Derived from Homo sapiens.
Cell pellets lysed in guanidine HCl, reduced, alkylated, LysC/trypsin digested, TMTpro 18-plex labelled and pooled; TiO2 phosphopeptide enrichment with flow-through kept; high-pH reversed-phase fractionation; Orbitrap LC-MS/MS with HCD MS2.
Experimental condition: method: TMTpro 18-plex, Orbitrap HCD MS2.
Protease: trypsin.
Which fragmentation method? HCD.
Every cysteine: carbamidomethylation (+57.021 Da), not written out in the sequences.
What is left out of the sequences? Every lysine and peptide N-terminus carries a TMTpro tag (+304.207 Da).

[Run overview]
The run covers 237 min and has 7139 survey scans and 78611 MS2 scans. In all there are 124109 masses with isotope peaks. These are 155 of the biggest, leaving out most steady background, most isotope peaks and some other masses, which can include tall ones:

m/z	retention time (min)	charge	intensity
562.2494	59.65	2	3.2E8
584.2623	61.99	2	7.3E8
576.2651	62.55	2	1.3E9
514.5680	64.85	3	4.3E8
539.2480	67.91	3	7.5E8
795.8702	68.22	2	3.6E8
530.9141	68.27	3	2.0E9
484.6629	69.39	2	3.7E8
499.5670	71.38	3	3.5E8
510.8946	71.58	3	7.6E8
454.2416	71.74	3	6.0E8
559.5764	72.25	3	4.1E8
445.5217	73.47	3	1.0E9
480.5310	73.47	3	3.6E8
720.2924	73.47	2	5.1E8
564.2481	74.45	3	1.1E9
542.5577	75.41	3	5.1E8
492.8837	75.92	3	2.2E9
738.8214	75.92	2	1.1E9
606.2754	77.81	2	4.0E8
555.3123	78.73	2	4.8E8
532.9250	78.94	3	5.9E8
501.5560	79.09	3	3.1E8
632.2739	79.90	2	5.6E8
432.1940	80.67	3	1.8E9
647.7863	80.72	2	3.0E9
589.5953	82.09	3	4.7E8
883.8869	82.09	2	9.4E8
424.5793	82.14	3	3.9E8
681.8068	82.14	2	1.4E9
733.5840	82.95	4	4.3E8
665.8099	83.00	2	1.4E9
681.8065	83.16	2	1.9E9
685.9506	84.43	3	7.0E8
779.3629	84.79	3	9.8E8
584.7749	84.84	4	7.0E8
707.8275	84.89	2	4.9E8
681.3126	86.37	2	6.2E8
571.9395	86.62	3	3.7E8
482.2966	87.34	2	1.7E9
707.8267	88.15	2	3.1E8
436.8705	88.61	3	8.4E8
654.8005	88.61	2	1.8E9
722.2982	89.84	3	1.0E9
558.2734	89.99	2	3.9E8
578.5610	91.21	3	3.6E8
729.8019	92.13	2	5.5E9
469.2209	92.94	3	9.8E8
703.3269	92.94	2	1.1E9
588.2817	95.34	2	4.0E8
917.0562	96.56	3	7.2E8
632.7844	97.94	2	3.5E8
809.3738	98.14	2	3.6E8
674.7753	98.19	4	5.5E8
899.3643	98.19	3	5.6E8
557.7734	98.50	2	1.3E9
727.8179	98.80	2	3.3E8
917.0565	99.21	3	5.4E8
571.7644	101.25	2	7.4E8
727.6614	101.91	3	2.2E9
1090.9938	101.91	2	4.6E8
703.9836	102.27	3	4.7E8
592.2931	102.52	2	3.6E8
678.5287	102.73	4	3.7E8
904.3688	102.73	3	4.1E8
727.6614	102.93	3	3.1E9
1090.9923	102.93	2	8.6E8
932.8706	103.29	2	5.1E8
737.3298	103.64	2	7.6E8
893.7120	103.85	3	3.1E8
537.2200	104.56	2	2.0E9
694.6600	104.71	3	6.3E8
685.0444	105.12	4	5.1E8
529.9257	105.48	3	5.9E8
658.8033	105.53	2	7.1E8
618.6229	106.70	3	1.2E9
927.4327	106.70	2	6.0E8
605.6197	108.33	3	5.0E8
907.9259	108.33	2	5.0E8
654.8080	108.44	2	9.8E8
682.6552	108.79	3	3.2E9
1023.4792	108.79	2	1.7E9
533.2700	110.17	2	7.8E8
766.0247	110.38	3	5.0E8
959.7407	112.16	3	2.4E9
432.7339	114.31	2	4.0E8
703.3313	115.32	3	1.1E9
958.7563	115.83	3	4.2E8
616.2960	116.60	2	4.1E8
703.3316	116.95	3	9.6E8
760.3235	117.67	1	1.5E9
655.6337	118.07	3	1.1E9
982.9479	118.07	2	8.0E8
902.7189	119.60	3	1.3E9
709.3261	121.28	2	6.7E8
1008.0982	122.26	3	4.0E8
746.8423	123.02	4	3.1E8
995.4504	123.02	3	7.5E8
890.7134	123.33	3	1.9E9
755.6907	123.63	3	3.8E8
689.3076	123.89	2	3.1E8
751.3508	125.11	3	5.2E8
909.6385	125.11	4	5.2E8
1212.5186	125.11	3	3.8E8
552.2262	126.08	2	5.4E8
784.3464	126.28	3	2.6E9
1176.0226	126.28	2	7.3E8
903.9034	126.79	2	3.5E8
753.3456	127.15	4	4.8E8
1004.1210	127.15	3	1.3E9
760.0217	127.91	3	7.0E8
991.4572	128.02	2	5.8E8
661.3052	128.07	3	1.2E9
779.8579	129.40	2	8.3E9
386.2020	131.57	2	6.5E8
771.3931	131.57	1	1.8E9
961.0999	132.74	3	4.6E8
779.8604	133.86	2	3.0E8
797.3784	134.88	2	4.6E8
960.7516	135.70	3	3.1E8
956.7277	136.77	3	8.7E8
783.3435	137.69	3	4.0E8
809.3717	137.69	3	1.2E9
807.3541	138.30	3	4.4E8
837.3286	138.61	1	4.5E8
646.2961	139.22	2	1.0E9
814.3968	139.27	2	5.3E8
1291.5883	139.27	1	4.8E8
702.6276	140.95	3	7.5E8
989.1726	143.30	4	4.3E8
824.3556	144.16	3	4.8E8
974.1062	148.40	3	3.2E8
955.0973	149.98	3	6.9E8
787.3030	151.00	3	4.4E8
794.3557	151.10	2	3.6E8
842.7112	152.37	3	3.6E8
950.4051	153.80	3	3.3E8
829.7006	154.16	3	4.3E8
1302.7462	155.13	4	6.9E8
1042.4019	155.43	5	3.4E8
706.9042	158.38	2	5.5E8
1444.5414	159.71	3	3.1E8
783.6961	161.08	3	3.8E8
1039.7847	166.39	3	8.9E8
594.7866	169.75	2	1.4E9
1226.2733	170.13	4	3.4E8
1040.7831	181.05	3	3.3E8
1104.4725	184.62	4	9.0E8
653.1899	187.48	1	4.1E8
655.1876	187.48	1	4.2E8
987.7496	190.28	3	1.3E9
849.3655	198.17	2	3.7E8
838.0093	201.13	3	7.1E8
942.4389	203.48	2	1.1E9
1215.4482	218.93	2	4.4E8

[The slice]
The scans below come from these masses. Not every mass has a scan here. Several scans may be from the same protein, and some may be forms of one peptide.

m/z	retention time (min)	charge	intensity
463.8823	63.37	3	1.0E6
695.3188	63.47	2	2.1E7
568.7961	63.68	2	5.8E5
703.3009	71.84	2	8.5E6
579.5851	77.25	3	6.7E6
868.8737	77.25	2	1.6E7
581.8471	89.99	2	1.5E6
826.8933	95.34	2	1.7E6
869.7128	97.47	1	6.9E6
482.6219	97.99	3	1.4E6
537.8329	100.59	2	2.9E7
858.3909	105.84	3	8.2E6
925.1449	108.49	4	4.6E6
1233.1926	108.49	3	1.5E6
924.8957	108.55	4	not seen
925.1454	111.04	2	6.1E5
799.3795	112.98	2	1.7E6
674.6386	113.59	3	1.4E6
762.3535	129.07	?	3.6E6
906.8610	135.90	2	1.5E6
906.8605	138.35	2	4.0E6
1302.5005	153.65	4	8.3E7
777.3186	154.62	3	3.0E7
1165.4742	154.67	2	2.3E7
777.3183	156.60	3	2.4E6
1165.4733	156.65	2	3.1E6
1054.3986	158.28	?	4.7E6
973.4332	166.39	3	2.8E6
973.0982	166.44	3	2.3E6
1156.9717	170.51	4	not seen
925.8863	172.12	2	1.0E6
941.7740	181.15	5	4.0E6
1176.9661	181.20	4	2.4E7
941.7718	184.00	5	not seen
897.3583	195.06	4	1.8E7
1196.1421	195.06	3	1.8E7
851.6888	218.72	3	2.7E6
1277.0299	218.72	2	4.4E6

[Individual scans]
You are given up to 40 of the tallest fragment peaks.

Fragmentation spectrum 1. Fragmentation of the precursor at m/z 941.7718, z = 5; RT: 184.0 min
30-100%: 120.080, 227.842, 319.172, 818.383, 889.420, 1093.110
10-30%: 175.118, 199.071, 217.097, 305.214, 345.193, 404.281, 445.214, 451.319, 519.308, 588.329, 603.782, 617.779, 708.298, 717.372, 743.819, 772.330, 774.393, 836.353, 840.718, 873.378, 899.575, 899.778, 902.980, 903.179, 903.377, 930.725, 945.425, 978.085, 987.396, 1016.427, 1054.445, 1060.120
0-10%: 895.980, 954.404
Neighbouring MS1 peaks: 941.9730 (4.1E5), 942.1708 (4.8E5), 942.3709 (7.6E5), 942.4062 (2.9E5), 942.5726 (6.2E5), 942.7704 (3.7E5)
Rank 1: VDS[+79.9663]EGDFS[+79.9663]ENDDAAGDFRS[+79.9663]GDEEFKGEDELCDSGR
Estimated probability: 90%
Could also be: none found
Protein: A-kinase anchor protein 8 (AKAP8, O43823)
Matched peaks: 120.080 -> imm. F, 175.118 -> y1, 305.214 -> cleaved tag, 319.172 -> y3, 404.281 -> b1, 519.308 -> b2, 588.329 -> b3-H3PO4, 717.372 -> b4-H3PO4, 774.393 -> b5-H3PO4, 836.353 -> y7, 889.420 -> b6-H3PO4, 987.396 -> b6

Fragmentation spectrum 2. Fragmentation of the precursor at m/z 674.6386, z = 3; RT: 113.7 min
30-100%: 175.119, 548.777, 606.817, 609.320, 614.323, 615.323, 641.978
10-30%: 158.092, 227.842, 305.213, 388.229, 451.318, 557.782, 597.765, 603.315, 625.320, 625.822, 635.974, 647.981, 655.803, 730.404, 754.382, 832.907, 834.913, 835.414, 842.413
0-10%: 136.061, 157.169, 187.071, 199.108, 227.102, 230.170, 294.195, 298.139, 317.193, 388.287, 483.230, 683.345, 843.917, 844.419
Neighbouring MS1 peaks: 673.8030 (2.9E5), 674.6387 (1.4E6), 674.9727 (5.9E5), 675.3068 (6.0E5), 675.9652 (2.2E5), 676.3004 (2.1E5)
Rank 1: GAS[+79.9663]LDGERAS[+79.9663]PEAAAR
Estimated probability: 90%
Could also be: none found
Protein: Isoform 2 of Protein KRBA1 (KRBA1, A5PL33-2)
Matched peaks: 158.092 -> y1-NH3, 175.119 -> y1, 298.139 -> int(PEA), 305.213 -> cleaved tag, 317.193 -> y3, 388.229 -> y4, 548.777 -> y11-H3PO4²⁺, 597.765 -> y11²⁺, 614.323 -> y6, 641.978 -> parent-H3PO4³⁺, 655.803 -> b10-H3PO4²⁺, 683.345 -> y7-H3PO4, 730.404 -> b5-H3PO4, 754.382 -> y8-H3PO4

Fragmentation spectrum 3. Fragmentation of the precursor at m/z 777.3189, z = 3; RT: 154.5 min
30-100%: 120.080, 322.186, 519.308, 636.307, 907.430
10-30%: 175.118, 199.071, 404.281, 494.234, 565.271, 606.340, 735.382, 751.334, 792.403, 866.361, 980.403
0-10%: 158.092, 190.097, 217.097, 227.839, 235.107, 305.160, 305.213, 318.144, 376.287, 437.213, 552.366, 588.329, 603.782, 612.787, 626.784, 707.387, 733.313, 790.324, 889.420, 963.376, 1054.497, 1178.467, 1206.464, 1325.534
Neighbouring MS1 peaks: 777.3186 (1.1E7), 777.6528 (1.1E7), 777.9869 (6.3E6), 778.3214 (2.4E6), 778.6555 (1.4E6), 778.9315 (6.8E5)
Compared with scan 1, this peptide measures about 2374.89 Da lighter. The peaks in common include scan 1's b1, b2 and y1.
Rank 1: VDSEGDFS[+79.9663]ENDDAAGDFR
Estimated probability: 99%
Could also be: none found
Protein: A-kinase anchor protein 8 (AKAP8, O43823)
Matched peaks: 120.080 -> imm. F, 158.092 -> y1-NH3, 175.118 -> y1, 305.160 -> y2-NH3, 305.213 -> cleaved tag, 322.186 -> y2, 376.287 -> a1, 404.281 -> b1, 437.213 -> y3, 494.234 -> y4, 519.308 -> b2, 565.271 -> y5, 588.329 -> b3-H2O, 606.340 -> b3, 636.307 -> y6, 707.387 -> a4, 735.382 -> b4, 751.334 -> y7, 792.403 -> b5, 866.361 -> y8, 889.420 -> b6-H2O, 907.430 -> b6, 963.376 -> y9-NH3, 980.403 -> y9, 1054.497 -> b7, 1178.467 -> y11-H3PO4, 1325.534 -> y12-H3PO4

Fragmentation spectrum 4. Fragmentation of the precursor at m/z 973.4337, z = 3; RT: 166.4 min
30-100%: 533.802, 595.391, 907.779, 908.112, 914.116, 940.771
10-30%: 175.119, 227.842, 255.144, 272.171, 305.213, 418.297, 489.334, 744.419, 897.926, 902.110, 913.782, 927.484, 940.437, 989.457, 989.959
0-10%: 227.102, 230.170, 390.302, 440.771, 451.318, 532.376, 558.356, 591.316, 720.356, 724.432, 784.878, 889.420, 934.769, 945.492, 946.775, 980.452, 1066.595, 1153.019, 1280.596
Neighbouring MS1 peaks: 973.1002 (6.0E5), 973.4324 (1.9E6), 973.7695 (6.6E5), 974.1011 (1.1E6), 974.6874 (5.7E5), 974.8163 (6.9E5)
Rank 1: LAS[+79.9663]ADGGS[+79.9663]PEEEEDGEREPLLPR isolated at M+1
Estimated probability: 99%
Could also be: none found
Protein: Phosphatidylinositol 4-kinase type 2-beta (PI4K2B, Q8TCG2)
Matched peaks: 175.119 -> y1, 227.102 -> int(PE), 255.144 -> y2-NH3, 272.171 -> y2, 305.213 -> cleaved tag, 390.302 -> a1, 418.297 -> b1, 440.771 -> y7²⁺, 489.334 -> b2, 533.802 -> y9²⁺, 558.356 -> b3-H3PO4, 591.316 -> y10²⁺, 595.391 -> y5, 720.356 -> y12²⁺, 724.432 -> y6, 744.419 -> b5-H3PO4, 784.878 -> y13²⁺, 889.420 -> y15-NH3²⁺, 897.926 -> y15²⁺, 940.437 -> parent-H3PO4³⁺, 940.771 -> parent-H3PO4³⁺ isotope, 989.457 -> y18-H3PO4²⁺, 989.959 -> y18-H3PO4²⁺ isotope, 1066.595 -> y9

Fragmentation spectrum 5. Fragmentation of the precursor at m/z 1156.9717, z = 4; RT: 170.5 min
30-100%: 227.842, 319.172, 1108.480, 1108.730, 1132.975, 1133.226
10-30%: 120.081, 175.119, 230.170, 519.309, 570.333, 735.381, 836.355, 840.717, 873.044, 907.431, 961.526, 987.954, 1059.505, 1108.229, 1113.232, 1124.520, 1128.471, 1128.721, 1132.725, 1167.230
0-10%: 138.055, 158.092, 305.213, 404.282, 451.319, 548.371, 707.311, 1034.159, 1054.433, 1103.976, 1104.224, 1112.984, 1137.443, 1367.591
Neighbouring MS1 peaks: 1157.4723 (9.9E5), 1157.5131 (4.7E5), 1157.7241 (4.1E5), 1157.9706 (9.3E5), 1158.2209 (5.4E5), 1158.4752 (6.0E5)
Compared with scan 1, this peptide measures about 79.96 Da lighter. Shared peaks include that scan's b1, b2, y1, y3 and y7. Moved by the same mass: scan 1's b6 to 907.431.
Rank 1: VDSEGDFS[+79.9663]ENDDAAGDFRS[+79.9663]GDEEFKGEDELCDSGR
Estimated probability: 90%
Could also be: none found
Protein: A-kinase anchor protein 8 (AKAP8, O43823)
Matched peaks: 120.081 -> imm. F, 158.092 -> y1-NH3, 175.119 -> y1, 305.213 -> cleaved tag, 319.172 -> y3, 404.282 -> b1, 519.309 -> b2, 707.311 -> y6, 735.381 -> b4, 836.355 -> y7, 873.044 -> y19³⁺, 907.431 -> b6, 987.954 -> y14²⁺, 1054.433 -> y25³⁺, 1108.480 -> y17-H3PO4²⁺, 1137.443 -> y10

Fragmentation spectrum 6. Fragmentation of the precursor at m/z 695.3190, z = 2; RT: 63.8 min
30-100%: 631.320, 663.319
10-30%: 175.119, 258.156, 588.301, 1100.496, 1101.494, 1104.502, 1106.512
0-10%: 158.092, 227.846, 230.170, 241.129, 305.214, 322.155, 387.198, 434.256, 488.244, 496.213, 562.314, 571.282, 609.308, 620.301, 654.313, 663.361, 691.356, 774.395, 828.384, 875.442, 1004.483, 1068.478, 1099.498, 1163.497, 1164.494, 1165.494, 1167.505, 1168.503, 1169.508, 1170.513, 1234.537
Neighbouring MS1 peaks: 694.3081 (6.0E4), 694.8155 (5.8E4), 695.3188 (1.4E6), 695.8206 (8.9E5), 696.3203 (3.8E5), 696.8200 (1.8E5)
Rank 1: EQEM[+15.9949]TEM[+15.9949]R
Estimated probability: 90%
Could also be: none found
Protein: Lamin-B2 (LMNB2, Q03252)
Matched peaks: 158.092 -> y1-NH3, 175.119 -> y1, 258.156 -> y2-CH4SO, 305.214 -> cleaved tag, 322.155 -> y2, 387.198 -> y3-CH4SO, 434.256 -> b1, 488.244 -> y4-CH4SO, 562.314 -> b2, 663.319 -> parent-CH4SO²⁺, 663.361 -> a3, 691.356 -> b3, 774.395 -> b4-CH4SO, 875.442 -> b5-CH4SO, 1004.483 -> b6-CH4SO, 1068.478 -> b6

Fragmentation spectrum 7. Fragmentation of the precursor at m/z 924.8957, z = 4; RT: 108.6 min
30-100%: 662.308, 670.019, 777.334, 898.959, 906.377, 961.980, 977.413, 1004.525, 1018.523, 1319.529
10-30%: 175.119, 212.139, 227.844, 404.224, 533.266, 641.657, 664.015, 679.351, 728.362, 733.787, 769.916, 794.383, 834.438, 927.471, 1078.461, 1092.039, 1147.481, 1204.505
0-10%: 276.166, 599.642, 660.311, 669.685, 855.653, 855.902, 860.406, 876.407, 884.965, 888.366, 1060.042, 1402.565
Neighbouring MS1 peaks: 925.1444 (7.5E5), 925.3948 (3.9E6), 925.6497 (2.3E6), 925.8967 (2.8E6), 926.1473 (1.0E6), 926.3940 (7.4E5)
Rank 1: KREEEEEEEGS[+79.9663]IM[+15.9949]NGS[+79.9663]TAEDEEQTR
Estimated probability: 98%
Could also be: none found
Protein: Nexilin (NEXN, Q0ZGT2)
Matched peaks: 175.119 -> y1, 276.166 -> y2, 404.224 -> y3, 533.266 -> y4, 599.642 -> b9³⁺, 662.308 -> y5, 769.916 -> b7²⁺, 777.334 -> y6, 834.438 -> b8²⁺, 888.366 -> y7-H2O, 898.959 -> b9²⁺, 906.377 -> y7, 927.471 -> b10²⁺, 961.980 -> b11-H3PO4²⁺, 977.413 -> y8, 1018.523 -> b12-H3PO4²⁺, 1078.461 -> y9, 1092.039 -> b13-H3PO4²⁺, 1147.481 -> y10-H3PO4, 1204.505 -> y11-H3PO4

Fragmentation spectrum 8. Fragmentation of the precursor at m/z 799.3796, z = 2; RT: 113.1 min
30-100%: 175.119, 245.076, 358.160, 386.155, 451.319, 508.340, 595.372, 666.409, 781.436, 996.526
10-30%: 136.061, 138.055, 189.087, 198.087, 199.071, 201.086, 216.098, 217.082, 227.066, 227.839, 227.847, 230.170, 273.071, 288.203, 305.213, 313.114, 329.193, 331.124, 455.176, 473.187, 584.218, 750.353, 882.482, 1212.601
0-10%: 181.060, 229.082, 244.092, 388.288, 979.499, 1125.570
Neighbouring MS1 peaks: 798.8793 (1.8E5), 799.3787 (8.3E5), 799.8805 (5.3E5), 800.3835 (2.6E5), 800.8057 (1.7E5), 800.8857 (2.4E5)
Rank 1: no peptide assigned

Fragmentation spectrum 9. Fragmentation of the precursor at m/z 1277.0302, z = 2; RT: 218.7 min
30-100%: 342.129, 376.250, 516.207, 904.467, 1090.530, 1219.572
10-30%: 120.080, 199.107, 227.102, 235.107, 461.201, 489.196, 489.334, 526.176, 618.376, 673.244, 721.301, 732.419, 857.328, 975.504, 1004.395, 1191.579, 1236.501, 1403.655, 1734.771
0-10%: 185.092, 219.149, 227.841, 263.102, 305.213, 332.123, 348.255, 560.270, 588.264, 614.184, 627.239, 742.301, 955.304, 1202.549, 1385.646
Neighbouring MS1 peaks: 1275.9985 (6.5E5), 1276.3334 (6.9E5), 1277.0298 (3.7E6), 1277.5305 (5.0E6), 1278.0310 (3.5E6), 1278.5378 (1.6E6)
Rank 1: ALENGDADEPSFS[+79.9663]DPEDFVD
Estimated probability: 90%
Could also be: ALENGDADEPS[+79.9663]FSDPEDFVD [10%]
Protein: Eukaryotic translation initiation factor 3 subunit B (EIF3B, P55884)
Matched peaks (top candidate): 120.080 -> imm. F, 185.092 -> int(PS), 199.107 -> int(EP-CO), 227.102 -> int(EP), 235.107 -> int(SF), 263.102 -> int(DF), 305.213 -> cleaved tag, 342.129 -> int(DEP), 348.255 -> a1, 376.250 -> b1, 461.201 -> int(EPSF), 489.196 -> int(PEDF), 489.334 -> b2, 588.264 -> int(PEDFV), 614.184 -> int(PSFS[+79.9663]D), 618.376 -> b3, 721.301 -> y6, 732.419 -> b4, 904.467 -> b6, 975.504 -> b7, 1090.530 -> b8, 1191.579 -> a9, 1202.549 -> b9-NH3, 1219.572 -> b9, 1236.501 -> y11-H3PO4, 1385.646 -> b11-H2O, 1403.655 -> b11, 1734.771 -> b14-H3PO4

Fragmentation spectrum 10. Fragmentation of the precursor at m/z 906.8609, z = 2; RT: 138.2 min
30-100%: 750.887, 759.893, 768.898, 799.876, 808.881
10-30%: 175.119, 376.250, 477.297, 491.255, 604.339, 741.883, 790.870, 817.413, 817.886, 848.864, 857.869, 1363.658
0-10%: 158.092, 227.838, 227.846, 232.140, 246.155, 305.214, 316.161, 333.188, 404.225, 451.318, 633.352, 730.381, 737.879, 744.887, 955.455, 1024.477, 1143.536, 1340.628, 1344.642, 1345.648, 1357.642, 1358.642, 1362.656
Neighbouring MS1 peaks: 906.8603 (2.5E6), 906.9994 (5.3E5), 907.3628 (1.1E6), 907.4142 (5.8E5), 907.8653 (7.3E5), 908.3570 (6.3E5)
Rank 1: ATSS[+79.9663]S[+79.9663]SGS[+79.9663]LSATGR
Estimated probability: 35%
Could also be: ATS[+79.9663]SS[+79.9663]SGS[+79.9663]LSATGR [35%]; ATS[+79.9663]SS[+79.9663]S[+79.9663]GSLSATGR [10%]; ATSS[+79.9663]S[+79.9663]S[+79.9663]GSLSATGR [5%]
Protein: Lamin-B2 (LMNB2, Q03252)
Matched peaks (top candidate): 158.092 -> y1-NH3, 175.119 -> y1, 232.140 -> y2, 305.214 -> cleaved tag, 316.161 -> y3-NH3, 333.188 -> y3, 376.250 -> b1, 404.225 -> y4, 477.297 -> b2, 491.255 -> y5, 604.339 -> y6, 633.352 -> b4-H3PO4, 730.381 -> y8-H3PO4, 817.413 -> y9-H3PO4, 857.869 -> parent-H3PO4²⁺

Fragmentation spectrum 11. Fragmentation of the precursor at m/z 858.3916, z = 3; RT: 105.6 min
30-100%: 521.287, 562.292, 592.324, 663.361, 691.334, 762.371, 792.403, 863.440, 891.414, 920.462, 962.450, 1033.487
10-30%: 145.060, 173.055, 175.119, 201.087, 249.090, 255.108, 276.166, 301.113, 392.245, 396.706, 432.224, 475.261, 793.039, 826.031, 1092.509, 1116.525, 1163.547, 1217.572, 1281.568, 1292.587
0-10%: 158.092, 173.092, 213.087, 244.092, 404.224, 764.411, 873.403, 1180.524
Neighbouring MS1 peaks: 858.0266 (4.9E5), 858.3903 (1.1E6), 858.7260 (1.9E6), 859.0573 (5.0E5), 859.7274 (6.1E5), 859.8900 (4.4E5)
Rank 1: SEAAEAGN[+0.9840]GAETM[+15.9949]AAEAESAQTR
Estimated probability: 95%
Could also be: none found
Protein: A-kinase anchor protein 8 (AKAP8, O43823)
Matched peaks: 145.060 -> int(GN[+0.9840]-CO), 158.092 -> y1-NH3, 173.055 -> int(GN[+0.9840]), 173.092 -> int(EA-CO), 175.119 -> y1, 201.087 -> int(EA), 244.092 -> int(AGN[+0.9840]), 249.090 -> int(TM[+15.9949]), 276.166 -> y2, 301.113 -> int(AGN[+0.9840]G), 392.245 -> b1, 404.224 -> y3, 475.261 -> y4, 521.287 -> b2, 562.292 -> y5, 592.324 -> b3, 663.361 -> b4, 691.334 -> y6, 762.371 -> y7, 764.411 -> a5, 792.403 -> b5, 863.440 -> b6, 873.403 -> y8-H2O, 891.414 -> y8, 920.462 -> b7, 962.450 -> y9, 1033.487 -> y10, 1092.509 -> b9, 1116.525 -> y11-CH4SO, 1163.547 -> b10, 1180.524 -> y11, 1217.572 -> y12-CH4SO, 1281.568 -> y12, 1292.587 -> b11

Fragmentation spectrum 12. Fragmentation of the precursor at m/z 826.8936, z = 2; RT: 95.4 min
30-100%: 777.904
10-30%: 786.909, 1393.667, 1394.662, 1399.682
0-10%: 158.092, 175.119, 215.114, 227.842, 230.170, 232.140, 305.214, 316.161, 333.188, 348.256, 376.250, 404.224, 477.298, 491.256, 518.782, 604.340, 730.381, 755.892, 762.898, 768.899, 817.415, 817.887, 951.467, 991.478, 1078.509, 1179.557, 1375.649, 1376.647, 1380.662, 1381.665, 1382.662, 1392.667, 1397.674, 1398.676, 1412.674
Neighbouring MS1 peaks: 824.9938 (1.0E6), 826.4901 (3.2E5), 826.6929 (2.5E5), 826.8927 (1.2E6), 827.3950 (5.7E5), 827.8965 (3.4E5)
Rank 1: ATSSSSGS[+79.9663]LSATGR
Estimated probability: 60%
Could also be: ATSSSS[+79.9663]GSLSATGR [25%]; ATSSS[+79.9663]SGSLSATGR [5%]
Protein: Lamin-B2 (LMNB2, Q03252)
Matched peaks (top candidate): 158.092 -> y1-NH3, 175.119 -> y1, 215.114 -> y2-NH3, 232.140 -> y2, 305.214 -> cleaved tag, 316.161 -> y3-NH3, 333.188 -> y3, 348.256 -> a1, 376.250 -> b1, 404.224 -> y4, 477.298 -> b2, 491.256 -> y5, 604.340 -> y6, 730.381 -> y8-H3PO4, 777.904 -> parent-H3PO4²⁺, 817.415 -> y9-H3PO4, 817.887 -> parent-H2O²⁺, 951.467 -> b8-H3PO4, 991.478 -> y11-H3PO4, 1078.509 -> y12-H3PO4, 1179.557 -> y13-H3PO4

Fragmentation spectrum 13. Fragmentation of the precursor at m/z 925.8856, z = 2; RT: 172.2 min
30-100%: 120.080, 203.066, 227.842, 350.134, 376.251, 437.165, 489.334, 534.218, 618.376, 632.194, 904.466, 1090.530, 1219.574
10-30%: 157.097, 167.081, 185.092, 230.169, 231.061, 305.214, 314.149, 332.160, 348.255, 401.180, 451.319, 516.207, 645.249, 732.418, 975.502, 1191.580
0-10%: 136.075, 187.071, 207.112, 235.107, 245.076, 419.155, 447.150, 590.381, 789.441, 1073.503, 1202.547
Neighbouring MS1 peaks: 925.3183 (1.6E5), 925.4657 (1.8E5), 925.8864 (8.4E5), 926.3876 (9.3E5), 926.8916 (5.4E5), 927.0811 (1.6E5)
Compared with scan 9, the neutral mass is about 702.29 Da lighter. Shared peaks include that scan's b1, b2, b3, b4, b6, b7, b8 and b9.
Rank 1: ALENGDADEPSFS[+79.9663]D
Estimated probability: 90%
Could also be: ALENGDADEPS[+79.9663]FSD [10%]
Protein: Eukaryotic translation initiation factor 3 subunit B (EIF3B, P55884)
Matched peaks (top candidate): 120.080 -> imm. F, 157.097 -> int(PS-CO), 167.081 -> int(PS-H2O), 185.092 -> int(PS), 187.071 -> int(DA), 203.066 -> y2-H3PO4, 207.112 -> int(SF-CO), 235.107 -> int(SF), 245.076 -> int(DE), 305.214 -> cleaved tag, 314.149 -> int(PSF-H2O), 332.160 -> int(PSF), 348.255 -> a1, 350.134 -> y3-H3PO4, 376.251 -> b1, 437.165 -> y4-H3PO4, 489.334 -> b2, 534.218 -> y5-H3PO4, 590.381 -> a3, 618.376 -> b3, 632.194 -> y5, 732.418 -> b4, 789.441 -> b5, 904.466 -> b6, 975.502 -> b7, 1073.503 -> b8-NH3, 1090.530 -> b8, 1191.580 -> a9, 1202.547 -> b9-NH3, 1219.574 -> b9

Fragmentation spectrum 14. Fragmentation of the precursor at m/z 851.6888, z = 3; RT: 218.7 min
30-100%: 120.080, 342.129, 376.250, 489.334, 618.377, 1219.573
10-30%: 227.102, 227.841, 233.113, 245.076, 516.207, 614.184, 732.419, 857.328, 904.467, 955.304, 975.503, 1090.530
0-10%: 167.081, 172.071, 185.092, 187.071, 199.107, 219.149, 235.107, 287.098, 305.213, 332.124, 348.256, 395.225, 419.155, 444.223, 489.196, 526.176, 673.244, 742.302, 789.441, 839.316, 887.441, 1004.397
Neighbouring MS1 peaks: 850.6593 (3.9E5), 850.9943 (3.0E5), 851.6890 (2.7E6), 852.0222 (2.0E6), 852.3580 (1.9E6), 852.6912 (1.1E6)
Same neutral mass as scan 9, at another charge and at about the same time. A modification may sit on another residue here, which would move the fragments between the two sites. Shared peaks include that scan's b1, b2, b3, b4, b6, b7, b8 and b9.
Rank 1: ALENGDADEPS[+79.9663]FSDPEDFVD
Estimated probability: 55%
Could also be: ALENGDADEPSFS[+79.9663]DPEDFVD [45%]
Protein: Eukaryotic translation initiation factor 3 subunit B (EIF3B, P55884)
Matched peaks (top candidate): 120.080 -> imm. F, 172.071 -> int(NG), 187.071 -> int(DA), 199.107 -> int(EP-CO), 227.102 -> int(EP), 233.113 -> y2, 235.107 -> int(FS), 245.076 -> int(DE), 287.098 -> int(NGD), 305.213 -> cleaved tag, 342.129 -> int(DEP), 348.256 -> a1, 376.250 -> b1, 489.196 -> int(PEDF), 489.334 -> b2, 614.184 -> int(PS[+79.9663]FSD), 618.377 -> b3, 732.419 -> b4, 789.441 -> b5, 887.441 -> b6-NH3, 904.467 -> b6, 975.503 -> b7, 1090.530 -> b8, 1219.573 -> b9

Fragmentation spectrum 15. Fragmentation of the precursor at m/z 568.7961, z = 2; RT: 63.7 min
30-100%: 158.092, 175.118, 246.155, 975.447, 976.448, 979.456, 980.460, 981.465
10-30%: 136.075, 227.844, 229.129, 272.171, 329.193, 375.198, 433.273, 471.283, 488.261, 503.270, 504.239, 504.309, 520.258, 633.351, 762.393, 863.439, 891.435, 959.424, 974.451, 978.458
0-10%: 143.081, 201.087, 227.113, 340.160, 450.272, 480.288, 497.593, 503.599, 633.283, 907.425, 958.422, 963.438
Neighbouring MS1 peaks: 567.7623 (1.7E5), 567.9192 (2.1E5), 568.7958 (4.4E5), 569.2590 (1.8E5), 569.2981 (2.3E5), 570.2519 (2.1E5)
Rank 1: QAEEEAR
Estimated probability: 99%
Could also be: none found
Protein: Nexilin (NEXN, Q0ZGT2)
Matched peaks: 158.092 -> y1-NH3, 175.118 -> y1, 229.129 -> y2-NH3, 246.155 -> y2, 375.198 -> y3, 433.273 -> b1, 504.239 -> y4, 504.309 -> b2, 633.283 -> y5, 633.351 -> b3, 762.393 -> b4, 863.439 -> a5, 891.435 -> b5

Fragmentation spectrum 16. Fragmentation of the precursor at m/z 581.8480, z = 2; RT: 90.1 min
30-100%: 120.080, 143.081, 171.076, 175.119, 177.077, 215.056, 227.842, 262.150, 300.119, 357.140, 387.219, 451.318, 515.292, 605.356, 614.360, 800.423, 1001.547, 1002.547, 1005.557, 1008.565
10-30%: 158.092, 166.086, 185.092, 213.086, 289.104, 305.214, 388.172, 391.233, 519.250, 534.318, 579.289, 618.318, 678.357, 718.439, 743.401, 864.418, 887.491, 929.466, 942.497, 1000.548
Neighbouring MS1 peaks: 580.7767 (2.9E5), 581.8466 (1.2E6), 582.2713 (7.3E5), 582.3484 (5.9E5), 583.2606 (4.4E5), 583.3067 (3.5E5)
Rank 1: TQALAQAR
Estimated probability: 80%
Could also be: TQAVAGGVR [10%]
Protein: E3 ubiquitin-protein ligase TRIM65 (TRIM65, Q6PJ69), if the peptide is right
Matched peaks (top candidate): 158.092 -> y1-NH3, 175.119 -> y1, 305.214 -> cleaved tag, 534.318 -> b2, 605.356 -> b3, 718.439 -> b4

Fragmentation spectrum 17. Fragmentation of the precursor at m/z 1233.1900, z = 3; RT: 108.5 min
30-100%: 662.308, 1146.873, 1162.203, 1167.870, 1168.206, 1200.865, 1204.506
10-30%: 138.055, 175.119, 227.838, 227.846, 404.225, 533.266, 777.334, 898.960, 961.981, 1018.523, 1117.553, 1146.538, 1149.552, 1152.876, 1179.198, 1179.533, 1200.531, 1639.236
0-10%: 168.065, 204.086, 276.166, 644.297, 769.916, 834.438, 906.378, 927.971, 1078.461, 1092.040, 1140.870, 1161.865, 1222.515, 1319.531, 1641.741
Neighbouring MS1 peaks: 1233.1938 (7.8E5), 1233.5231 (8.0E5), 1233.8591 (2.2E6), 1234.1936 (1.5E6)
Relative to scan 7, this peptide measures about 0.99 Da heavier. Shared peaks include that scan's y1, y2, y3, y4, y5, y6, y7 and y9.
Rank 1: KREEEEEEEGS[+79.9663]IM[+15.9949]N[+0.9840]GS[+79.9663]TAEDEEQTR
Estimated probability: 90%
Could also be: none found
Protein: Nexilin (NEXN, Q0ZGT2)
Matched peaks: 175.119 -> y1, 276.166 -> y2, 404.225 -> y3, 533.266 -> y4, 644.297 -> y5-H2O, 662.308 -> y5, 769.916 -> b7²⁺, 777.334 -> y6, 834.438 -> b8²⁺, 898.960 -> b9²⁺, 906.378 -> y7, 961.981 -> b11-H3PO4²⁺, 1018.523 -> b12-H3PO4²⁺, 1078.461 -> y9, 1092.040 -> b13-H3PO4²⁺, 1149.552 -> b14-H3PO4²⁺, 1200.531 -> parent-H3PO4³⁺, 1200.865 -> parent-H3PO4³⁺ isotope, 1204.506 -> y11-H3PO4, 1319.531 -> y12-H3PO4

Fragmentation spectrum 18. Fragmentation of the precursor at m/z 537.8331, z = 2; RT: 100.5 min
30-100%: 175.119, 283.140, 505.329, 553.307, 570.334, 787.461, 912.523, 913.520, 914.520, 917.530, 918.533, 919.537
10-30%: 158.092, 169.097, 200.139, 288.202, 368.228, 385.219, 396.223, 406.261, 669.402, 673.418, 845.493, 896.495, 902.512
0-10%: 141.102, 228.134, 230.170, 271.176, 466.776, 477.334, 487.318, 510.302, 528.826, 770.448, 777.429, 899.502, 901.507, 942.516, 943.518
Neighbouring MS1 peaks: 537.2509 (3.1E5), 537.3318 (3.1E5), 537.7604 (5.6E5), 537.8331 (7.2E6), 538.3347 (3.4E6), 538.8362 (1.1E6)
Rank 1: TVPANIR
Estimated probability: 99%
Could also be: none found
Protein: Glycine dehydrogenase (decarboxylating), mitochondrial (GLDC, P23378)
Matched peaks: 158.092 -> y1-NH3, 175.119 -> y1, 271.176 -> y2-NH3, 283.140 -> int(PAN), 288.202 -> y2, 385.219 -> y3-NH3, 396.223 -> int(PANI), 406.261 -> b1, 477.334 -> a2, 487.318 -> b2-H2O, 505.329 -> b2, 528.826 -> parent-H2O²⁺, 553.307 -> y5-NH3, 570.334 -> y5, 669.402 -> y6, 673.418 -> b4, 787.461 -> b5

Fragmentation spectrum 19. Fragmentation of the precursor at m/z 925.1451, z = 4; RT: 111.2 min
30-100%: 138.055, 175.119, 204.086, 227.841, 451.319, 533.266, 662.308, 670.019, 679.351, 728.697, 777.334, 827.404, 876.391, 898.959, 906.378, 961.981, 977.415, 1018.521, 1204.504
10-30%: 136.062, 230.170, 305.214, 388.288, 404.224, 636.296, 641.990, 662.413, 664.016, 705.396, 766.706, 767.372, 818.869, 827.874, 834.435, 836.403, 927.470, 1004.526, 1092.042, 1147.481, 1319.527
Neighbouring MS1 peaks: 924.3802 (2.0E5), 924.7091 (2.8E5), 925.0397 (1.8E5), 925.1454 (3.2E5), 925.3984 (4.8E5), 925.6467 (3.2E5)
Same neutral mass as scan 17, at another charge, but 3 min later. Recurring here: that scan's b8²⁺, b9²⁺, y1, y3, y4, y5, y6 and y7.
Rank 1: KREEEEEEEGS[+79.9663]IM[+15.9949]N[+0.9840]GS[+79.9663]TAEDEEQTR
Estimated probability: 90%
Could also be: none found
Protein: Nexilin (NEXN, Q0ZGT2)
Matched peaks: 175.119 -> y1, 305.214 -> cleaved tag, 404.224 -> y3, 533.266 -> y4, 662.308 -> y5, 705.396 -> b6²⁺, 777.334 -> y6, 834.435 -> b8²⁺, 898.959 -> b9²⁺, 906.378 -> y7, 927.470 -> b10²⁺, 961.981 -> b11-H3PO4²⁺, 977.415 -> y8, 1018.521 -> b12-H3PO4²⁺, 1092.042 -> b13-H3PO4²⁺, 1147.481 -> y10-H3PO4, 1204.504 -> y11-H3PO4, 1319.527 -> y12-H3PO4

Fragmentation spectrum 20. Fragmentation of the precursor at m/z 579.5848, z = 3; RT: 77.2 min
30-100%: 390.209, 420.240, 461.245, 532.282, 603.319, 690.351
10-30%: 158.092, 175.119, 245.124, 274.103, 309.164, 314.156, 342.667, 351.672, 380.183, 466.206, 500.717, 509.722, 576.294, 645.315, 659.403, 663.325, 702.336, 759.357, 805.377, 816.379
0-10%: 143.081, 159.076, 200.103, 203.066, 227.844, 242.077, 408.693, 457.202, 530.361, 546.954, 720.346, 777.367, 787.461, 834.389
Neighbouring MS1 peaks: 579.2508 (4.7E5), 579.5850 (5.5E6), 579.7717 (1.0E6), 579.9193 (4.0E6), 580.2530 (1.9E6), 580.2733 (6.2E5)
Rank 1: DSS[+79.9663]SGGGDSAAAGASR
Estimated probability: 50%
Could also be: DS[+79.9663]SSGGGDSAAAGASR [25%]; DSSS[+79.9663]GGGDSAAAGASR [25%]
Protein: Glycine dehydrogenase (decarboxylating), mitochondrial (GLDC, P23378)
Matched peaks (top candidate): 143.081 -> int(AA), 158.092 -> y1-NH3, 159.076 -> int(SA), 175.119 -> y1, 200.103 -> int(AAG), 203.066 -> int(DS), 245.124 -> y2-NH3, 274.103 -> int(DSA), 390.209 -> y4, 420.240 -> b1, 461.245 -> y5, 532.282 -> y6, 576.294 -> b3-H3PO4, 603.319 -> y7, 663.325 -> b4-H3PO4, 690.351 -> y8, 720.346 -> b5-H3PO4, 777.367 -> b6-H3PO4, 805.377 -> y9, 834.389 -> b7-H3PO4

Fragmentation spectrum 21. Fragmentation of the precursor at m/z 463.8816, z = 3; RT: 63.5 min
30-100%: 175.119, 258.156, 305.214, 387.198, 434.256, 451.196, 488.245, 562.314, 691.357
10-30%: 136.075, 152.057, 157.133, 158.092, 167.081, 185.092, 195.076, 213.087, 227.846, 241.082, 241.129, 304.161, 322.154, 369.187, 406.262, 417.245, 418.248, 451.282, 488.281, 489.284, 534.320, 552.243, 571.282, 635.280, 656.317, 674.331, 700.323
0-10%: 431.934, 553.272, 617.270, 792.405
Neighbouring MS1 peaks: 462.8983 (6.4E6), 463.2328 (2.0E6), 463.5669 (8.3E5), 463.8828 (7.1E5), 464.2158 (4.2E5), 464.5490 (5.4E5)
Same neutral mass as scan 6, at another charge and at about the same time. Shared peaks include scan 6's b1, b2, b3, y1 and y2.
Rank 1: EQEM[+15.9949]TEM[+15.9949]R
Estimated probability: 99%
Could also be: none found
Protein: Lamin-B2 (LMNB2, Q03252)
Matched peaks: 158.092 -> y1-NH3, 175.119 -> y1, 258.156 -> y2-CH4SO, 305.214 -> cleaved tag, 322.154 -> y2, 387.198 -> y3-CH4SO, 406.262 -> a1, 434.256 -> b1, 451.196 -> y3, 488.245 -> y4-CH4SO, 534.320 -> a2, 552.243 -> y4, 562.314 -> b2, 635.280 -> y5-CH4SO, 674.331 -> b3-NH3, 691.357 -> b3

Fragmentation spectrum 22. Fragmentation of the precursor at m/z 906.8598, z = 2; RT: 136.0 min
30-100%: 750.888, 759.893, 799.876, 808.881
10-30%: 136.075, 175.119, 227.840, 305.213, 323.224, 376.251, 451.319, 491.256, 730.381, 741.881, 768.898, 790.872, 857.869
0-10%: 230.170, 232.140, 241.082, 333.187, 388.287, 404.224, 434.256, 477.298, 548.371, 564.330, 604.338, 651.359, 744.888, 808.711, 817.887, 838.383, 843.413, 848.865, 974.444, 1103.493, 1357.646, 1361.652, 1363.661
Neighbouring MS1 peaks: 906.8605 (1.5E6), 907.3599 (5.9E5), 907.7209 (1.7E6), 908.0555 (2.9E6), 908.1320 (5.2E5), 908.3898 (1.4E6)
Rank 1: ATSSS[+79.9663]S[+79.9663]GS[+79.9663]LSATGR
Estimated probability: 75%
Could also be: ATSS[+79.9663]SS[+79.9663]GS[+79.9663]LSATGR [10%]; ATSS[+79.9663]S[+79.9663]SGS[+79.9663]LSATGR [5%]
Protein: Lamin-B2 (LMNB2, Q03252)
Matched peaks (top candidate): 175.119 -> y1, 232.140 -> y2, 305.213 -> cleaved tag, 333.187 -> y3, 376.251 -> b1, 404.224 -> y4, 477.298 -> b2, 491.256 -> y5, 564.330 -> b3, 604.338 -> y6, 651.359 -> b4, 730.381 -> y8-H3PO4, 857.869 -> parent-H3PO4²⁺

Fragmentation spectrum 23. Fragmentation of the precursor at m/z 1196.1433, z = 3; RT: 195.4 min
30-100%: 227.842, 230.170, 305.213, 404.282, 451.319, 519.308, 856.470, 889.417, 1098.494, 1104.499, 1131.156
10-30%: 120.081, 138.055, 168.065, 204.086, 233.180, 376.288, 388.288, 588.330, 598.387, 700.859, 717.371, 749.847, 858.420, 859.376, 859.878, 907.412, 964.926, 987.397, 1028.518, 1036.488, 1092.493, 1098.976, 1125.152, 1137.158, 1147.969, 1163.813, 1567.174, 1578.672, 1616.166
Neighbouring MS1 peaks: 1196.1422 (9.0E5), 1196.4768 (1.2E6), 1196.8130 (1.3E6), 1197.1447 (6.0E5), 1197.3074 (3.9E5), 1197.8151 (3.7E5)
Compared with scan 1, this peptide measures about 1118.41 Da lighter. The peaks in common include scan 1's b1, b2 and b6.
Rank 1: VDS[+79.9663]EGDFS[+79.9663]ENDDAAGDFRS[+79.9663]GDEEFK
Estimated probability: 90%
Could also be: none found
Protein: A-kinase anchor protein 8 (AKAP8, O43823)
Matched peaks: 120.081 -> imm. F, 305.213 -> cleaved tag, 376.288 -> a1, 404.282 -> b1, 451.319 -> y1, 519.308 -> b2, 588.330 -> b3-H3PO4, 598.387 -> y2, 700.859 -> y9-H3PO4²⁺, 717.371 -> b4-H3PO4, 749.847 -> y9²⁺, 856.470 -> y4, 889.417 -> b6-H3PO4, 987.397 -> b6, 1028.518 -> y6, 1036.488 -> b7-H3PO4

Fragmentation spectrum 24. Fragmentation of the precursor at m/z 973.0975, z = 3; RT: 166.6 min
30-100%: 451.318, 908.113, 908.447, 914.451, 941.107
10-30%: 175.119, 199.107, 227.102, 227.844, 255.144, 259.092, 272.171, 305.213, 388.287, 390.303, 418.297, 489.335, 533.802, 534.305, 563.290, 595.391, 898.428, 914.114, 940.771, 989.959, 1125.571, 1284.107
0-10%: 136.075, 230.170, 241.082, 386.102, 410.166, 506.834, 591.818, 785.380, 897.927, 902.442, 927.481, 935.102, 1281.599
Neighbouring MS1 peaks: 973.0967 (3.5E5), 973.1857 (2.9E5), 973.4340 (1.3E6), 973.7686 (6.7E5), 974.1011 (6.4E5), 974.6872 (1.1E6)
Rank 1: LAS[+79.9663]ADGGS[+79.9663]PEEEEDGEREPLLPR
Estimated probability: 90%
Could also be: none found
Protein: Phosphatidylinositol 4-kinase type 2-beta (PI4K2B, Q8TCG2)
Matched peaks: 175.119 -> y1, 255.144 -> y2-NH3, 272.171 -> y2, 305.213 -> cleaved tag, 390.303 -> a1, 418.297 -> b1, 489.335 -> b2, 533.802 -> y9²⁺, 534.305 -> y9²⁺ isotope, 595.391 -> y5, 897.927 -> y15²⁺

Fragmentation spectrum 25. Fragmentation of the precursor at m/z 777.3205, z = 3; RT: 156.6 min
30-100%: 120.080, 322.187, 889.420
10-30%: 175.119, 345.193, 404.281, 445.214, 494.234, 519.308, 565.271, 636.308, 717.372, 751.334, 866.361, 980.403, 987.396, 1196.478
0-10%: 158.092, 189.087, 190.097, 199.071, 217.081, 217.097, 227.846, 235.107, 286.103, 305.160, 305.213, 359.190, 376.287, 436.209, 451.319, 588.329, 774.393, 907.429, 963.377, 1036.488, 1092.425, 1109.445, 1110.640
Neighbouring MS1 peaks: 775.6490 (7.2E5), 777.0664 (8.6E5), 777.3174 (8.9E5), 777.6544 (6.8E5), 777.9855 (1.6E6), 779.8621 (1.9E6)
The same precursor as scan 3, but 2 min later. A modification may sit on another residue here, which would move the fragments between the two sites. Shared peaks include scan 3's y1, y2, y4, y5, y6, y7, y8 and y9.
Rank 1: VDS[+79.9663]EGDFSENDDAAGDFR
Estimated probability: 99%
Could also be: none found
Protein: A-kinase anchor protein 8 (AKAP8, O43823)
Matched peaks: 120.080 -> imm. F, 158.092 -> y1-NH3, 175.119 -> y1, 189.087 -> int(SE-CO), 199.071 -> int(SE-H2O), 217.081 -> int(SE), 217.097 -> int(FS-H2O), 235.107 -> int(FS), 305.160 -> y2-NH3, 305.213 -> cleaved tag, 322.187 -> y2, 376.287 -> a1, 404.281 -> b1, 494.234 -> y4, 519.308 -> b2, 565.271 -> y5, 588.329 -> b3-H3PO4, 636.308 -> y6, 717.372 -> b4-H3PO4, 751.334 -> y7, 774.393 -> b5-H3PO4, 866.361 -> y8, 889.420 -> b6-H3PO4, 963.377 -> y9-NH3, 980.403 -> y9, 987.396 -> b6, 1036.488 -> b7-H3PO4, 1092.425 -> y10-NH3, 1109.445 -> y10, 1196.478 -> y11

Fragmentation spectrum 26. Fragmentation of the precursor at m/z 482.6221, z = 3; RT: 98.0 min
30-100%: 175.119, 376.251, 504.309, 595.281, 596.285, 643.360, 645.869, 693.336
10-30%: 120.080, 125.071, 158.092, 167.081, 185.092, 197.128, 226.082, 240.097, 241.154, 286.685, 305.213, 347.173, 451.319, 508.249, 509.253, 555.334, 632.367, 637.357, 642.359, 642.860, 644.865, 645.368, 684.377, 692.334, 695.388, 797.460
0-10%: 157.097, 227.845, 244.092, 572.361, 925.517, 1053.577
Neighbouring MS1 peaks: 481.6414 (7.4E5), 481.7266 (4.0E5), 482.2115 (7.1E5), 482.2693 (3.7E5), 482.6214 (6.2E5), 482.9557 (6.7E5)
Rank 1: AQQLEQIRR
Estimated probability: 99%
Could also be: none found
Protein: Inositol-3-phosphate synthase 1 (ISYNA1, Q9NPH2)
Matched peaks: 158.092 -> y1-NH3, 175.119 -> y1, 286.685 -> y4²⁺, 305.213 -> cleaved tag, 376.251 -> b1, 504.309 -> b2, 555.334 -> y4-NH3, 572.361 -> y4, 632.367 -> b3, 684.377 -> y5-NH3, 797.460 -> y6-NH3, 925.517 -> y7-NH3, 1053.577 -> y8-NH3

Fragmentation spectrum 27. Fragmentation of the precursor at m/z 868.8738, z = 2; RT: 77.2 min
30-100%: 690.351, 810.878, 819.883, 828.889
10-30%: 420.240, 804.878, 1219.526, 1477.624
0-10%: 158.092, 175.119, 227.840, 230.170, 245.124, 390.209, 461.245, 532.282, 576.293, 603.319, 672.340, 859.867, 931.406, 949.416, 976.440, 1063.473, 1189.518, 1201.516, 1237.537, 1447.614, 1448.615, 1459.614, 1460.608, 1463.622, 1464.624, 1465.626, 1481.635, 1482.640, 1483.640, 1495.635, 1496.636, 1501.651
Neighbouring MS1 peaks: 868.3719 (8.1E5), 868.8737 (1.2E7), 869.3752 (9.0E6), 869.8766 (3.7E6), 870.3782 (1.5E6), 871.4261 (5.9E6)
Rank 1: DSS[+79.9663]SGGGDSAAAGASR
Estimated probability: 75%
Could also be: DS[+79.9663]SSGGGDSAAAGASR [20%]
Protein: Glycine dehydrogenase (decarboxylating), mitochondrial (GLDC, P23378)
Matched peaks (top candidate): 158.092 -> y1-NH3, 175.119 -> y1, 245.124 -> y2-NH3, 390.209 -> y4, 420.240 -> b1, 461.245 -> y5, 532.282 -> y6, 576.293 -> b3-H3PO4, 603.319 -> y7, 672.340 -> y8-H2O, 690.351 -> y8, 819.883 -> parent-H3PO4²⁺, 859.867 -> parent-H2O²⁺, 949.416 -> b8-H3PO4, 976.440 -> y12, 1063.473 -> y13, 1219.526 -> y15-H3PO4

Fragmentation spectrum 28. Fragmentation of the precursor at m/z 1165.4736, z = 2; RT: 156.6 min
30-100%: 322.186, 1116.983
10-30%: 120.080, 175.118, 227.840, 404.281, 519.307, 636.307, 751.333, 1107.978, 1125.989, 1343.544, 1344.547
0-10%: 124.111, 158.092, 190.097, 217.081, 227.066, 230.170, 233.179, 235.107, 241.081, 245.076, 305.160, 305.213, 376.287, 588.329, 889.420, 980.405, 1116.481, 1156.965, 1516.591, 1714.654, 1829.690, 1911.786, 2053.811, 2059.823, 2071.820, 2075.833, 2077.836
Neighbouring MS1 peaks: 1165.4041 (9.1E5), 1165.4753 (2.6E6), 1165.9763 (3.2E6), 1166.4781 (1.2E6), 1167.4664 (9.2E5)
Same neutral mass as scan 3, at another charge, but 2 min later. A modification may sit on another residue here, which would move the fragments between the two sites. Shared peaks include that scan's b1, b2, y1, y2, y6, y7 and y9.
Rank 1: VDS[+79.9663]EGDFSENDDAAGDFR
Estimated probability: 99%
Could also be: none found
Protein: A-kinase anchor protein 8 (AKAP8, O43823)
Matched peaks: 120.080 -> imm. F, 158.092 -> y1-NH3, 175.118 -> y1, 217.081 -> int(SE), 235.107 -> int(FS), 305.160 -> y2-NH3, 305.213 -> cleaved tag, 322.186 -> y2, 376.287 -> a1, 404.281 -> b1, 519.307 -> b2, 588.329 -> b3-H3PO4, 636.307 -> y6, 751.333 -> y7, 889.420 -> b6-H3PO4, 980.405 -> y9, 1116.481 -> parent-H3PO4²⁺, 1156.965 -> parent-NH3²⁺, 1343.544 -> y12, 1344.547 -> y12 isotope

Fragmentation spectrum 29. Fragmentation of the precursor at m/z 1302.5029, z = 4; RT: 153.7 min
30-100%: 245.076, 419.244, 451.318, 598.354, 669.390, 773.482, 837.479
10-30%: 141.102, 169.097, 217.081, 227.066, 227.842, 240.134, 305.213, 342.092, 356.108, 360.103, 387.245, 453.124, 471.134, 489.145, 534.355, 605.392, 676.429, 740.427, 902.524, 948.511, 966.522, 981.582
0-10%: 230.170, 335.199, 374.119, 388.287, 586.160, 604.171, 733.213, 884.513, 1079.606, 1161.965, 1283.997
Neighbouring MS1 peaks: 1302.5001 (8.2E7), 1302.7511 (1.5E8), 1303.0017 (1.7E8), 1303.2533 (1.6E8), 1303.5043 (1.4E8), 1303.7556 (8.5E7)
Rank 1: unidentified

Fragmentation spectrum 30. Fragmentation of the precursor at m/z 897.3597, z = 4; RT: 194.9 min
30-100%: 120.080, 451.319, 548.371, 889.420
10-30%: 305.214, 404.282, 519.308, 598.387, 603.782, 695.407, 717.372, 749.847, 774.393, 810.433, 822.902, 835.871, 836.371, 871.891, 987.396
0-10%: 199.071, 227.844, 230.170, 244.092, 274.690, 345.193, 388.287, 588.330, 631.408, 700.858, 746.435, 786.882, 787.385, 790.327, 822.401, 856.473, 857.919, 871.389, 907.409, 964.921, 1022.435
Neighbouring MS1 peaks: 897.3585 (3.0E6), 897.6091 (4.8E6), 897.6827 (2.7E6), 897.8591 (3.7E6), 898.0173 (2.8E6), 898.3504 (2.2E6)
Same neutral mass as scan 23, in a different charge state. Recurring here: scan 23's b1, b2, b6, y1, y2, y4 and y9²⁺.
Rank 1: VDS[+79.9663]EGDFS[+79.9663]ENDDAAGDFRS[+79.9663]GDEEFK
Estimated probability: 98%
Could also be: none found
Protein: A-kinase anchor protein 8 (AKAP8, O43823)
Matched peaks: 120.080 -> imm. F, 244.092 -> int(EN), 305.214 -> cleaved tag, 404.282 -> b1, 451.319 -> y1, 519.308 -> b2, 588.330 -> b3-H3PO4, 598.387 -> y2, 700.858 -> y9-H3PO4²⁺, 717.372 -> b4-H3PO4, 749.847 -> y9²⁺, 774.393 -> b5-H3PO4, 786.882 -> y11-H3PO4²⁺, 787.385 -> y11-H3PO4²⁺ isotope, 822.401 -> y12-H3PO4²⁺, 822.902 -> y12-H3PO4²⁺ isotope, 835.871 -> y11²⁺, 836.371 -> y11²⁺ isotope, 856.473 -> y4, 857.919 -> y13-H3PO4²⁺, 871.389 -> y12²⁺, 871.891 -> y12²⁺ isotope, 889.420 -> b6-H3PO4, 987.396 -> b6

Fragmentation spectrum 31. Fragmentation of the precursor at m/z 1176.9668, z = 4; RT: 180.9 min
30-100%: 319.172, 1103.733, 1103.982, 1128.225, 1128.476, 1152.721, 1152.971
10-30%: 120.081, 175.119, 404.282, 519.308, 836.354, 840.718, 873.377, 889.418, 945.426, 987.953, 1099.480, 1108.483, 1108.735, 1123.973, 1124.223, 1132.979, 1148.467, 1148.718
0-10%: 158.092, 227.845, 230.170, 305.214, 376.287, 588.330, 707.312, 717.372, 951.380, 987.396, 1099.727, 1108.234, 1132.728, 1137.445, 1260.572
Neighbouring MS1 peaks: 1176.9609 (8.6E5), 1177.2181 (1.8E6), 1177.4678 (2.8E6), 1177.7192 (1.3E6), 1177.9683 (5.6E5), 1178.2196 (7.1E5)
Same neutral mass as scan 1, in a different charge state, but 3 min earlier. The peaks in common include scan 1's b1, b2, b6, y1, y3 and y7.
Rank 1: VDS[+79.9663]EGDFS[+79.9663]ENDDAAGDFRS[+79.9663]GDEEFKGEDELCDSGR
Estimated probability: 90%
Could also be: none found
Protein: A-kinase anchor protein 8 (AKAP8, O43823)
Matched peaks: 120.081 -> imm. F, 158.092 -> y1-NH3, 175.119 -> y1, 305.214 -> cleaved tag, 319.172 -> y3, 376.287 -> a1, 404.282 -> b1, 519.308 -> b2, 588.330 -> b3-H3PO4, 707.312 -> y6, 717.372 -> b4-H3PO4, 836.354 -> y7, 889.418 -> b6-H3PO4, 951.380 -> y8, 987.396 -> b6, 987.953 -> y14²⁺, 1108.483 -> y17-H3PO4²⁺, 1137.445 -> y10, 1148.467 -> y17-H2O²⁺

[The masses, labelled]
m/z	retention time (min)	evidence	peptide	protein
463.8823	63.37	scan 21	EQEM[+15.9949]TEM[+15.9949]R	LMNB2
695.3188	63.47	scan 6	EQEM[+15.9949]TEM[+15.9949]R	LMNB2
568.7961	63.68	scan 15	QAEEEAR	NEXN
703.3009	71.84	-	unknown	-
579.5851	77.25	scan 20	DSS[+79.9663]SGGGDSAAAGASR (site uncertain)	GLDC
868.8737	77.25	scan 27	DSS[+79.9663]SGGGDSAAAGASR (site uncertain)	GLDC
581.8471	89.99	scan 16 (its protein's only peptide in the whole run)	TQALAQAR (uncertain)	TRIM65, if the peptide is right (rests on one peptide)
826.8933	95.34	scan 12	ATSSSSGS[+79.9663]LSATGR (site uncertain)	LMNB2
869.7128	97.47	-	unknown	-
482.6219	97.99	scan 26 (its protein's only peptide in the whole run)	AQQLEQIRR	ISYNA1 (rests on one peptide)
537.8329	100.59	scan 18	TVPANIR	GLDC
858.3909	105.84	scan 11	SEAAEAGN[+0.9840]GAETM[+15.9949]AAEAESAQTR	AKAP8
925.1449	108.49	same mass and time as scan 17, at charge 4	KREEEEEEEGS[+79.9663]IM[+15.9949]N[+0.9840]GS[+79.9663]TAEDEEQTR	NEXN
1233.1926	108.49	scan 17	KREEEEEEEGS[+79.9663]IM[+15.9949]N[+0.9840]GS[+79.9663]TAEDEEQTR	NEXN
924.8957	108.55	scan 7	KREEEEEEEGS[+79.9663]IM[+15.9949]NGS[+79.9663]TAEDEEQTR	NEXN
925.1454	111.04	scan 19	KREEEEEEEGS[+79.9663]IM[+15.9949]N[+0.9840]GS[+79.9663]TAEDEEQTR	NEXN
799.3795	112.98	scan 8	unknown	-
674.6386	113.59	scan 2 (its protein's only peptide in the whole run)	GAS[+79.9663]LDGERAS[+79.9663]PEAAAR	KRBA1 (rests on one peptide)
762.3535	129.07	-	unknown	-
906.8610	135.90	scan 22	ATSSS[+79.9663]S[+79.9663]GS[+79.9663]LSATGR (site uncertain)	LMNB2
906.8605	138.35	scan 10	ATSS[+79.9663]S[+79.9663]SGS[+79.9663]LSATGR (site uncertain)	LMNB2
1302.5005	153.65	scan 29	unknown	-
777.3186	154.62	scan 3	VDSEGDFS[+79.9663]ENDDAAGDFR	AKAP8
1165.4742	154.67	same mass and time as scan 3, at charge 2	VDSEGDFS[+79.9663]ENDDAAGDFR	AKAP8
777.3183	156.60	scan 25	VDS[+79.9663]EGDFSENDDAAGDFR	AKAP8
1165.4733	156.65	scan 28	VDS[+79.9663]EGDFSENDDAAGDFR	AKAP8
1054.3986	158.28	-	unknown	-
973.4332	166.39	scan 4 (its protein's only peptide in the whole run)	LAS[+79.9663]ADGGS[+79.9663]PEEEEDGEREPLLPR isolated at M+1	PI4K2B (rests on one peptide)
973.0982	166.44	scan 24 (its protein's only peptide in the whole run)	LAS[+79.9663]ADGGS[+79.9663]PEEEEDGEREPLLPR	PI4K2B (rests on one peptide)
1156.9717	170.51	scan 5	VDSEGDFS[+79.9663]ENDDAAGDFRS[+79.9663]GDEEFKGEDELCDSGR	AKAP8
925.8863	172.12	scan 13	ALENGDADEPSFS[+79.9663]D (site uncertain)	EIF3B
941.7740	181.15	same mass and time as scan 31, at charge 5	VDS[+79.9663]EGDFS[+79.9663]ENDDAAGDFRS[+79.9663]GDEEFKGEDELCDSGR	AKAP8
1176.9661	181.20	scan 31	VDS[+79.9663]EGDFS[+79.9663]ENDDAAGDFRS[+79.9663]GDEEFKGEDELCDSGR	AKAP8
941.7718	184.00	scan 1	VDS[+79.9663]EGDFS[+79.9663]ENDDAAGDFRS[+79.9663]GDEEFKGEDELCDSGR	AKAP8
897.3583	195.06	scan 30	VDS[+79.9663]EGDFS[+79.9663]ENDDAAGDFRS[+79.9663]GDEEFK	AKAP8
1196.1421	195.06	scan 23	VDS[+79.9663]EGDFS[+79.9663]ENDDAAGDFRS[+79.9663]GDEEFK	AKAP8
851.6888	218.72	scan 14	ALENGDADEPS[+79.9663]FSDPEDFVD (site uncertain)	EIF3B
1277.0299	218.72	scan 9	ALENGDADEPSFS[+79.9663]DPEDFVD (site uncertain)	EIF3B

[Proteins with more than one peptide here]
- Scans 1, 3, 5, 11, 23, 25, 28, 30 and 31: 4 peptides of A-kinase anchor protein 8 (AKAP8, O43823). These scans cover residues 321-355 and 644-666 of its 692 residues.
- Scans 6, 10, 12, 21 and 22: 2 peptides of Lamin-B2 (LMNB2, Q03252). These scans cover residues 357-364 and 417-430 of its 620 residues.
- Scans 7, 15, 17 and 19: 2 peptides of Nexilin (NEXN, Q0ZGT2). These scans cover residues 265-271 and 554-578 of its 675 residues.
- Scans 9, 13 and 14: 2 peptides of Eukaryotic translation initiation factor 3 subunit B (EIF3B, P55884). These scans cover residues 142-161 of its 814 residues.
- Scans 18, 20 and 27: 2 peptides of Glycine dehydrogenase (decarboxylating), mitochondrial (GLDC, P23378). These scans cover residues 36-51 and 94-100 of its 1020 residues.